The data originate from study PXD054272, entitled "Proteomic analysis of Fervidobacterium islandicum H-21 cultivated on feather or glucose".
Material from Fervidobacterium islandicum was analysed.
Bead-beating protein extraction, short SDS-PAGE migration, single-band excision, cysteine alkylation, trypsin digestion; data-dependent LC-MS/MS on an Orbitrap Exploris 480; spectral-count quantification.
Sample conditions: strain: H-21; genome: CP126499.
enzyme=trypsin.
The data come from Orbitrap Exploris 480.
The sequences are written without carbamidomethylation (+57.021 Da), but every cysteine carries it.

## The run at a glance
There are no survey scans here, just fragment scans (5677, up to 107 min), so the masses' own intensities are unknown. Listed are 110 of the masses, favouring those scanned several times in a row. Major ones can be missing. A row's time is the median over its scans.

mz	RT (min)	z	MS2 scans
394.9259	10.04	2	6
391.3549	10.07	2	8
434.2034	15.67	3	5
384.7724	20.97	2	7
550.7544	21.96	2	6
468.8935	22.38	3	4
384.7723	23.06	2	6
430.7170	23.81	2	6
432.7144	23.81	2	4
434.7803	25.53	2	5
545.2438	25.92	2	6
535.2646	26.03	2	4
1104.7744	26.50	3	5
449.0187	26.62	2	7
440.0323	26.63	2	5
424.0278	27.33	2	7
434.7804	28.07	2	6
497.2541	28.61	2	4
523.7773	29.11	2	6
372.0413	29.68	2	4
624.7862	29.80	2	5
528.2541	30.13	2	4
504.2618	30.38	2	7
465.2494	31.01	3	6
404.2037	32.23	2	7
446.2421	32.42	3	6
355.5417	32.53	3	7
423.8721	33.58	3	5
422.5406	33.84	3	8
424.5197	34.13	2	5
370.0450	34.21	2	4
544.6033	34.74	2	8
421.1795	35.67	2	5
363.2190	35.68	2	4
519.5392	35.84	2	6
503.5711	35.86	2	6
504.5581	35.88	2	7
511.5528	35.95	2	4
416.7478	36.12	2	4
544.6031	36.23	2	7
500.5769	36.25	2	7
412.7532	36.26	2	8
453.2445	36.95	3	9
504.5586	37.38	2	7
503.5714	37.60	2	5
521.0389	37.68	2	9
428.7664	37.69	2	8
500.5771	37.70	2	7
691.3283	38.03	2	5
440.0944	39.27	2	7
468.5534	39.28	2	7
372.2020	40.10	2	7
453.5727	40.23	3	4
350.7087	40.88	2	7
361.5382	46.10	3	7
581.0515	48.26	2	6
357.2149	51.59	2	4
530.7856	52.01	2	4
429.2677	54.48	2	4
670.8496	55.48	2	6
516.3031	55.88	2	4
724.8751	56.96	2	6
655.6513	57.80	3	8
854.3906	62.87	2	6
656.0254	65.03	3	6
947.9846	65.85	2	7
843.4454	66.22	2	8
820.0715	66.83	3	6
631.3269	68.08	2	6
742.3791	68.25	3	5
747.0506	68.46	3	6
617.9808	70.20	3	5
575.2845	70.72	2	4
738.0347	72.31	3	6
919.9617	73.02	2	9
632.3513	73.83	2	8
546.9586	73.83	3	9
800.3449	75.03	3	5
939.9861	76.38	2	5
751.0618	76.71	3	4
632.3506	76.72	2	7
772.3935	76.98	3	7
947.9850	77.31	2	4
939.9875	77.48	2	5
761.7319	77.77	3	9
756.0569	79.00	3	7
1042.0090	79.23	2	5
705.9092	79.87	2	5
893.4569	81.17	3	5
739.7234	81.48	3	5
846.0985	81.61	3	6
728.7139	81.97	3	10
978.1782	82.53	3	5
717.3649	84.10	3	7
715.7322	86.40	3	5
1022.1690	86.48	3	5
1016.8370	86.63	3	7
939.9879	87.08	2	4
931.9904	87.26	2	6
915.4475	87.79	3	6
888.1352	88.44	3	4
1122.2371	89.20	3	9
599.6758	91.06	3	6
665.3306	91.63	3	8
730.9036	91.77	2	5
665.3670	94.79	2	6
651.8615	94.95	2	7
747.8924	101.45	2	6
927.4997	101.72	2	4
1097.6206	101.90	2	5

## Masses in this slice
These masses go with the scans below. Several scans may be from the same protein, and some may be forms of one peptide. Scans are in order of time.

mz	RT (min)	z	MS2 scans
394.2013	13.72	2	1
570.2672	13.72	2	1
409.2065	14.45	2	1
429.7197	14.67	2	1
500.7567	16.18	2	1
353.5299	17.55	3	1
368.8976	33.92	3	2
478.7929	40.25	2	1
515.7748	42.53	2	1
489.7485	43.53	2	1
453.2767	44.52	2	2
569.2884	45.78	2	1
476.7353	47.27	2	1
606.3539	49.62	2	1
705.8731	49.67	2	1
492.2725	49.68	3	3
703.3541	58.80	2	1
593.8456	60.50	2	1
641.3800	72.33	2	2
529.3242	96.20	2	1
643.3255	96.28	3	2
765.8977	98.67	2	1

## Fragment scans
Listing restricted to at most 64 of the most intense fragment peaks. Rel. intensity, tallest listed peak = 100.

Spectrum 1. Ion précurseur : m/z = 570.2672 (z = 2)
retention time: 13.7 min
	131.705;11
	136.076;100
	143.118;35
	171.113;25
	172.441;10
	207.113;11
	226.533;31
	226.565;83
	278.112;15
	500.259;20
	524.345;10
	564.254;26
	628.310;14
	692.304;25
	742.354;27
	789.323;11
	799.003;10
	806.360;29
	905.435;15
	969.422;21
Candidate sequences:
1. VAYNQGNM[+15.9949]AR: good, 90%
From: ABC transporter substrate-binding protein (NA23_03665, A0AAI8CK95)
Fragment ions: 136.076 Y immonium, 143.118 a2, 171.113 b2, 278.112 internal YN, 500.259 y5-CH4SO, 564.254 y5, 692.304 y6, 789.323 y7-NH3, 806.360 y7, 969.422 y8

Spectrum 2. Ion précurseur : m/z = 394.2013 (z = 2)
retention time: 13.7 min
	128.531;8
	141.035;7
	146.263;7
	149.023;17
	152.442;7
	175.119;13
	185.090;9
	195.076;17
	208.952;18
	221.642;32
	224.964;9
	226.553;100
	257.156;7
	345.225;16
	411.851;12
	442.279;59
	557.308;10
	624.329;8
Candidate sequences:
1. ETDPAVR: firm, 98%
From: ABC transporter substrate-binding protein (NA23_03665, A0AAI8CK95)
Fragment ions: 175.119 y1, 221.642 y4²⁺, 345.225 y3, 442.279 y4, 557.308 y5

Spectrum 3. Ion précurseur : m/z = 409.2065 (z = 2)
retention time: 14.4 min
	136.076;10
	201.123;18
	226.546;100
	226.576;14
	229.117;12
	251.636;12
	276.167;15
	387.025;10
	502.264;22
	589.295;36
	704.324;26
Candidate sequences:
1. IDSPETR: firm, 99%
From: ABC transporter substrate-binding protein (NA23_03315, A0AAI8GCY0)
Fragment ions: 201.123 a2, 229.117 b2, 251.636 y4²⁺, 276.167 y2, 502.264 y4, 589.295 y5, 704.324 y6

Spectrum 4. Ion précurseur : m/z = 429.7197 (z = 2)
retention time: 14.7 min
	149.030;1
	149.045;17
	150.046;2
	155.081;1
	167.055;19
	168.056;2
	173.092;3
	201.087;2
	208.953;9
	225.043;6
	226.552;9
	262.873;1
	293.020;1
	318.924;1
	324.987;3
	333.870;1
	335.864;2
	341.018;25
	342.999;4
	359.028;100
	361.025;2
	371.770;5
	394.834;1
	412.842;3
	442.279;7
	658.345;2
Candidate sequences: no reliable match

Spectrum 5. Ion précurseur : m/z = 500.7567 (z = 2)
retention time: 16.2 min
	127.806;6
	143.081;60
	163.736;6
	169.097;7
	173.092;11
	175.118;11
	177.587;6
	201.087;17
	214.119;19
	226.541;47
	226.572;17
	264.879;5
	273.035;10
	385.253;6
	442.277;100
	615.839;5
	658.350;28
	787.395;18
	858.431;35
Candidate sequences:
1. AAAETDPAVR: firm, 99%
From: ABC transporter substrate-binding protein (NA23_03665, A0AAI8CK95)
Fragment ions: 143.081 b2, 169.097 internal PA, 173.092 internal AE-CO, 175.118 y1, 201.087 internal AE, 214.119 b3, 442.277 y4, 658.350 y6, 787.395 y7, 858.431 y8

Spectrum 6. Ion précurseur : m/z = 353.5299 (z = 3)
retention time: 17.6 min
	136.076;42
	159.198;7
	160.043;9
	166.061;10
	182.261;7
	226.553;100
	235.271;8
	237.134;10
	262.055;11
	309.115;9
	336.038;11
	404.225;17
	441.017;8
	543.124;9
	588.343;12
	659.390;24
Candidate sequences:
1. YVHAALTRQ: good, 85%
From: ABC transporter substrate-binding protein (NA23_02835, A0AAI8GCU8)
Fragment ions: 136.076 Y immonium, 404.225 y3, 588.343 y5, 659.390 y6

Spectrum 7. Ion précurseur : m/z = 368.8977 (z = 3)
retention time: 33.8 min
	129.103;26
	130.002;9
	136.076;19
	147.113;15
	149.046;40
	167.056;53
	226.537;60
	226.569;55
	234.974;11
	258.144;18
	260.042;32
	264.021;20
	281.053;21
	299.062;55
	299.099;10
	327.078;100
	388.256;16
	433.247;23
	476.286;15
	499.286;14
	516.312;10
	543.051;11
Candidate sequences:
1. AKLYIQIQK: firm, 99%
From: ABC transporter substrate-binding protein (NA23_03665, A0AAI8CK95)
Fragment ions: 129.103 y1-H2O, 136.076 Y immonium, 147.113 y1, 258.144 y2-NH3, 388.256 y3, 476.286 b4, 499.286 y4-NH3, 516.312 y4

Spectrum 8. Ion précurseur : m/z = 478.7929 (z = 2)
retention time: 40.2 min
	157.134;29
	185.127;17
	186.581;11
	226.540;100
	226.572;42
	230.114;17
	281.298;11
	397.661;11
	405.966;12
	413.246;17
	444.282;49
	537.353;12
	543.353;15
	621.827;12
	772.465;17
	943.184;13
Candidate sequences:
1. LATQVPSLK: good, 90%
From: a variant or close relative of ABC transporter substrate-binding protein (NA23_03665, A0AAI8CK95)
Fragment ions: 157.134 a2, 185.127 b2, 413.246 y8-H2O²⁺, 444.282 y4, 543.353 y5, 772.465 y7

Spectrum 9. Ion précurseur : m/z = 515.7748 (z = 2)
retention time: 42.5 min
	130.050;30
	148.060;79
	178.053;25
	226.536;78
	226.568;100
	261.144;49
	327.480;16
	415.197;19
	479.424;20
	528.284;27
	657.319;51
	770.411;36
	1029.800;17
Candidate sequences:
1. GNKDIEIIE: firm, 99%
From: ABC transporter substrate-binding protein (NA23_03665, A0AAI8CK95)
Fragment ions: 130.050 y1-H2O, 148.060 y1, 261.144 y2, 415.197 b4, 528.284 b5, 657.319 b6, 770.411 b7

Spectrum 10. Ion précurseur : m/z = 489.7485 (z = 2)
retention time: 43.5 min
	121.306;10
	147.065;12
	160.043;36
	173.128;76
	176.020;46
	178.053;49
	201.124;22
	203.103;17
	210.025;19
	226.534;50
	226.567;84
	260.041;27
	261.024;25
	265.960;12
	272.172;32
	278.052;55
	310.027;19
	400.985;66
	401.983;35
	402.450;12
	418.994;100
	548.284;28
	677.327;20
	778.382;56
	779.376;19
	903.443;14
Candidate sequences:
1. SLTEFEPR: firm, 99%
From: a variant or close relative of ABC transporter substrate-binding protein (NA23_03665, A0AAI8CK95)
Fragment ions: 173.128 a2, 201.124 b2, 272.172 y2, 548.284 y4, 677.327 y5, 778.382 y6

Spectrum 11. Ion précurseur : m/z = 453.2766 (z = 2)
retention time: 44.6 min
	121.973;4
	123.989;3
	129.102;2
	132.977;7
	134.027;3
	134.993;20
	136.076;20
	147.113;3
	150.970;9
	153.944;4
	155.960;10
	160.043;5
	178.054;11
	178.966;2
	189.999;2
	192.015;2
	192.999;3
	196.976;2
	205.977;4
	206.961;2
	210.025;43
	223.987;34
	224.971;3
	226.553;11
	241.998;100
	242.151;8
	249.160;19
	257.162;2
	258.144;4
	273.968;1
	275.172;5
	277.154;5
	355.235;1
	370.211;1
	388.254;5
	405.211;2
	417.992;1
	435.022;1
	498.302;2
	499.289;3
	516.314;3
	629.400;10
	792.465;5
Relative to scan 7, the neutral mass is about 199.13 Da lighter. Shared peaks include scan 7's y1, y3 and y4. Moved by the same mass: that scan's b4 to 277.154 (b2 here).
Candidate sequences:
1. LYIQIQK: firm, 99%
From: ABC transporter substrate-binding protein (NA23_03665, A0AAI8CK95)
Fragment ions: 129.102 y1-H2O, 136.076 Y immonium, 147.113 y1, 249.160 a2, 257.162 y2-H2O, 258.144 y2-NH3, 275.172 y2, 277.154 b2, 355.235 internal IQI, 370.211 internal QIQ, 388.254 y3, 405.211 internal YIQ, 498.302 y4-H2O, 499.289 y4-NH3, 516.314 y4, 629.400 y5, 792.465 y6

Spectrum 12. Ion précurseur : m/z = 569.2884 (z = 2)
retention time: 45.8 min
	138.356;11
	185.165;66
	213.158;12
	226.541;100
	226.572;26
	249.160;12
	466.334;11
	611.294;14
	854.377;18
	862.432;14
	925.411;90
Candidate sequences:
1. LVANESYWR: good, 90%
From: ABC transporter substrate-binding protein (NA23_03665, A0AAI8CK95)
Fragment ions: 185.165 a2, 213.158 b2, 611.294 y4, 854.377 y6, 925.411 y7

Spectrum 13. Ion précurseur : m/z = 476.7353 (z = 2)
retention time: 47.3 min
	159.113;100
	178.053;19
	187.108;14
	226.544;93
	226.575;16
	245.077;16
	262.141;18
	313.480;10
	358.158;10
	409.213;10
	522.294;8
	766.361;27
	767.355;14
Candidate sequences:
1. SVDEIFDK: firm, 99%
From: ABC transporter substrate-binding protein (NA23_03665, A0AAI8CK95)
Fragment ions: 159.113 a2, 187.108 b2, 245.077 internal DE, 262.141 y2, 409.213 y3, 522.294 y4, 766.361 y6

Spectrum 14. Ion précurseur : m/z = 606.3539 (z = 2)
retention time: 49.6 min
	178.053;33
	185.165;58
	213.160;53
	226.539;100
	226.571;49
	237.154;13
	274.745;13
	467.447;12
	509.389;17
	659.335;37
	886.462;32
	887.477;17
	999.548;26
Candidate sequences:
1. VIILNPDNSVK: good, 90%
From: Aspartate 1-decarboxylase (panD, A0AAI8CMU5)
Fragment ions: 185.165 a2, 213.160 b2, 659.335 y6, 886.462 y8, 999.548 y9

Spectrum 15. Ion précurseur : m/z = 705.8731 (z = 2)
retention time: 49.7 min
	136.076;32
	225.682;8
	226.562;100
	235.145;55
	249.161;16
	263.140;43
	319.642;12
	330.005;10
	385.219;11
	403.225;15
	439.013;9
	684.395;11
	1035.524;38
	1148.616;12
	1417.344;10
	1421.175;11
Candidate sequences:
1. VYIGNYNALQQK: good, 90%
From: ABC transporter substrate-binding protein (NA23_03315, A0AAI8GCY0)
Fragment ions: 136.076 Y immonium, 235.145 a2, 263.140 b2, 385.219 y3-H2O, 403.225 y3, 1035.524 y9, 1148.616 y10

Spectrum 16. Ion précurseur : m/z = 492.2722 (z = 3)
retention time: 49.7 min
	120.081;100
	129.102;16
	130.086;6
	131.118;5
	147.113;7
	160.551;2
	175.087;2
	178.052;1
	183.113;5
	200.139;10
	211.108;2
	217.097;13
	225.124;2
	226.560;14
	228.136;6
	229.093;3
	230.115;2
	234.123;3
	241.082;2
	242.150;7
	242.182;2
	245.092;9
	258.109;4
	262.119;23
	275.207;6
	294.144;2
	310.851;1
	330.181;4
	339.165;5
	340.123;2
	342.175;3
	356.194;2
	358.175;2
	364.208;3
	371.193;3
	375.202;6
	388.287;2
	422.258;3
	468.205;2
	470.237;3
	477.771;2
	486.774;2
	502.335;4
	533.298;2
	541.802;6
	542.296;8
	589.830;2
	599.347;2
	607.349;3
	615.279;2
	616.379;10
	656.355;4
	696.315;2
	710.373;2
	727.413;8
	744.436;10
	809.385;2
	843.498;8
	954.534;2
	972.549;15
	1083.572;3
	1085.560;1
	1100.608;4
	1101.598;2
Candidate sequences:
1. FNLQEVQNNLKK: firm, 99%
From: ABC transporter substrate-binding protein (NA23_03665, A0AAI8CK95)
Fragment ions: 120.081 F immonium, 129.102 y1-H2O, 130.086 y1-NH3, 147.113 y1, 200.139 internal NL-CO, 228.136 internal NL, 229.093 internal NN, 230.115 internal QE-CO, 234.123 a2, 242.150 internal LQ, 245.092 b2-NH3, 258.109 internal QE, 262.119 b2, 275.207 y2, 342.175 internal VQN, 356.194 internal NLQ, 358.175 b3-NH3, 364.208 y6-NH3²⁺, 371.193 internal LQE, 375.202 b3, 422.258 y7²⁺, 470.237 internal QNNL, 477.771 y8-H2O²⁺, 486.774 y8²⁺, 502.335 y4, 541.802 y9-H2O²⁺, 542.296 y9-NH3²⁺, 599.347 y5-NH3, 607.349 y10²⁺, 615.279 b5-NH3, 616.379 y5, 727.413 y6-NH3, 744.436 y6, 843.498 y7, 954.534 y8-H2O, 972.549 y8, 1083.572 y9-NH3, 1100.608 y9

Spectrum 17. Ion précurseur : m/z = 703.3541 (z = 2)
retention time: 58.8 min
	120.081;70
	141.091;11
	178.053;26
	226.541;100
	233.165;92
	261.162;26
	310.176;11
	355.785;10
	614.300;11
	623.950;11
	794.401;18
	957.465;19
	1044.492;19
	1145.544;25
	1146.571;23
Candidate sequences:
1. FLTSYDQQLYK: firm, 99%
From: ABC transporter substrate-binding protein (NA23_02835, A0AAI8GCU8)
Fragment ions: 120.081 F immonium, 233.165 a2, 261.162 b2, 310.176 y2, 794.401 y6, 957.465 y7, 1044.492 y8, 1145.544 y9

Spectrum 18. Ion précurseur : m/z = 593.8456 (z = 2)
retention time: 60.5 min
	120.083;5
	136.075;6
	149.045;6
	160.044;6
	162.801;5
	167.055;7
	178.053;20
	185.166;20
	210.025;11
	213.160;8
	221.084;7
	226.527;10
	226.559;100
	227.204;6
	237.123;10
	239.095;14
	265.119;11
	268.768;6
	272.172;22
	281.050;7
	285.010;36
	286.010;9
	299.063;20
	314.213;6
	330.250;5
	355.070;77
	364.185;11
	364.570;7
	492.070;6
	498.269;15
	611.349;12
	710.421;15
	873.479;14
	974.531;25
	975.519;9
Candidate sequences:
1. LVTYVIPEPR: firm, 99%
From: Aspartate 1-decarboxylase (panD, A0AAI8CMU5)
Fragment ions: 136.075 Y immonium, 185.166 a2, 213.160 b2, 272.172 y2, 364.185 internal VTY, 498.269 y4, 611.349 y5, 710.421 y6, 873.479 y7, 974.531 y8

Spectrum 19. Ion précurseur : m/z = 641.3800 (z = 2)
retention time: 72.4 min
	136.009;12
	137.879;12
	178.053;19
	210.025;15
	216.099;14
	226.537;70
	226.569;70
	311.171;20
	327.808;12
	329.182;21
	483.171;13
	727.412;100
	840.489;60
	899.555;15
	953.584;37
Candidate sequences:
1. GGTLIIPTLSGPR: good, 90%
From: ABC transporter substrate-binding protein (NA23_09000, A0AAI8GDQ4)
Fragment ions: 216.099 b3, 311.171 b4-H2O, 329.182 b4, 727.412 y7, 840.489 y8, 953.584 b10

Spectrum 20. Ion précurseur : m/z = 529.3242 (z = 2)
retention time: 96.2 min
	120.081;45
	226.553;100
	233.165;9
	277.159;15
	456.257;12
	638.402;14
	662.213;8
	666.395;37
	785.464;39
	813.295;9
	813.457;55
Candidate sequences:
1. RGELPIFIL: firm, 99%
From: ABC transporter substrate-binding protein (NA23_03665, A0AAI8CK95)
Fragment ions: 120.081 F immonium, 277.159 b5²⁺, 456.257 b4, 638.402 a6, 666.395 b6, 785.464 a7, 813.457 b7

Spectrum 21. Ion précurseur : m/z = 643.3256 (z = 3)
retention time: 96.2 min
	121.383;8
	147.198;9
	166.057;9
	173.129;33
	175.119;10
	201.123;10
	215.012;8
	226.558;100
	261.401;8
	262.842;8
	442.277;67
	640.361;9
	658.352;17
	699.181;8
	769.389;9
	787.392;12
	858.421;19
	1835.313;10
Compared with scan 5, the neutral mass is about 927.46 Da heavier. Shared peaks include that scan's y1, y4, y6, y7 and y8.
Candidate sequences:
1. SLDELIEQAAAETDPAVR: good, 90%
From: ABC transporter substrate-binding protein (NA23_03665, A0AAI8CK95)
Fragment ions: 173.129 a2, 175.119 y1, 201.123 b2, 442.277 y4, 658.352 y6, 769.389 y7-H2O, 787.392 y7, 858.421 y8

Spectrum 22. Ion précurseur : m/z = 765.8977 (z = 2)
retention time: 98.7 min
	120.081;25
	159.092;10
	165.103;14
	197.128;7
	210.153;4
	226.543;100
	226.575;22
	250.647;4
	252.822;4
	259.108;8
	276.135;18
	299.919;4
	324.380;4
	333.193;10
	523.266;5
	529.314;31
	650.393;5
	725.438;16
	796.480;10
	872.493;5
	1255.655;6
Candidate sequences:
1. FQWSWAPVPVWK: good, 90%
From: ABC transporter substrate-binding protein (NA23_03315, A0AAI8GCY0)
Fragment ions: 120.081 F immonium, 159.092 W immonium, 197.128 internal PV, 259.108 b2-NH3, 276.135 b2, 333.193 y2, 529.314 y4, 725.438 y6, 796.480 y7, 1255.655 y10

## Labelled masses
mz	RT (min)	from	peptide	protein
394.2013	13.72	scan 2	ETDPAVR	ABC transporter substrate-binding protein (A0AAI8CK95)
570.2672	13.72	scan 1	VAYNQGNM[+15.9949]AR	ABC transporter substrate-binding protein (A0AAI8CK95)
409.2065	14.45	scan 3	IDSPETR	ABC transporter substrate-binding protein (A0AAI8GCY0)
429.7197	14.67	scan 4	unknown	-
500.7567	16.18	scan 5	AAAETDPAVR	ABC transporter substrate-binding protein (A0AAI8CK95)
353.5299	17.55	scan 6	YVHAALTRQ	ABC transporter substrate-binding protein (A0AAI8GCU8)
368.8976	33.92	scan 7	AKLYIQIQK	ABC transporter substrate-binding protein (A0AAI8CK95)
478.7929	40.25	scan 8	LATQVPSLK	a variant or close relative of ABC transporter substrate-binding protein (A0AAI8CK95)
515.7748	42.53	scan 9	GNKDIEIIE	ABC transporter substrate-binding protein (A0AAI8CK95)
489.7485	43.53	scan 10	SLTEFEPR	a variant or close relative of ABC transporter substrate-binding protein (A0AAI8CK95)
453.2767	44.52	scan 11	LYIQIQK	ABC transporter substrate-binding protein (A0AAI8CK95)
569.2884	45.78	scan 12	LVANESYWR	ABC transporter substrate-binding protein (A0AAI8CK95)
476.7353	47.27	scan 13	SVDEIFDK	ABC transporter substrate-binding protein (A0AAI8CK95)
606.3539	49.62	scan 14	VIILNPDNSVK	panD
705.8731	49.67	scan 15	VYIGNYNALQQK	ABC transporter substrate-binding protein (A0AAI8GCY0)
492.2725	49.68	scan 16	FNLQEVQNNLKK	ABC transporter substrate-binding protein (A0AAI8CK95)
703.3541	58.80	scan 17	FLTSYDQQLYK	ABC transporter substrate-binding protein (A0AAI8GCU8)
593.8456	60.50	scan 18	LVTYVIPEPR	panD
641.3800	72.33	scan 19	GGTLIIPTLSGPR	ABC transporter substrate-binding protein (A0AAI8GDQ4)
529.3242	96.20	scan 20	RGELPIFIL	ABC transporter substrate-binding protein (A0AAI8CK95)
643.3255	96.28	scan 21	SLDELIEQAAAETDPAVR	ABC transporter substrate-binding protein (A0AAI8CK95)
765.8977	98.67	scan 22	FQWSWAPVPVWK	ABC transporter substrate-binding protein (A0AAI8GCY0)

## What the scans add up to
- Scans 1, 2, 5, 7, 8, 9, 10, 11, 12, 13, 16, 20 and 21: 13 peptides of ABC transporter substrate-binding protein (NA23_03665, A0AAI8CK95) or of its close relatives.
- Scans 3, 15 and 22: 3 peptides of ABC transporter substrate-binding protein (NA23_03315, A0AAI8GCY0). These scans cover residues 55-66, 220-226 and 278-289 of its 419 residues.
- Scans 6 and 17: 2 peptides of ABC transporter substrate-binding protein (NA23_02835, A0AAI8GCU8). These scans cover residues 323-333 and 388-396 of its 416 residues.
- Scans 14 and 18: 2 peptides of Aspartate 1-decarboxylase (panD, A0AAI8CMU5). These scans cover residues 55-64 and 103-113 of its 117 residues.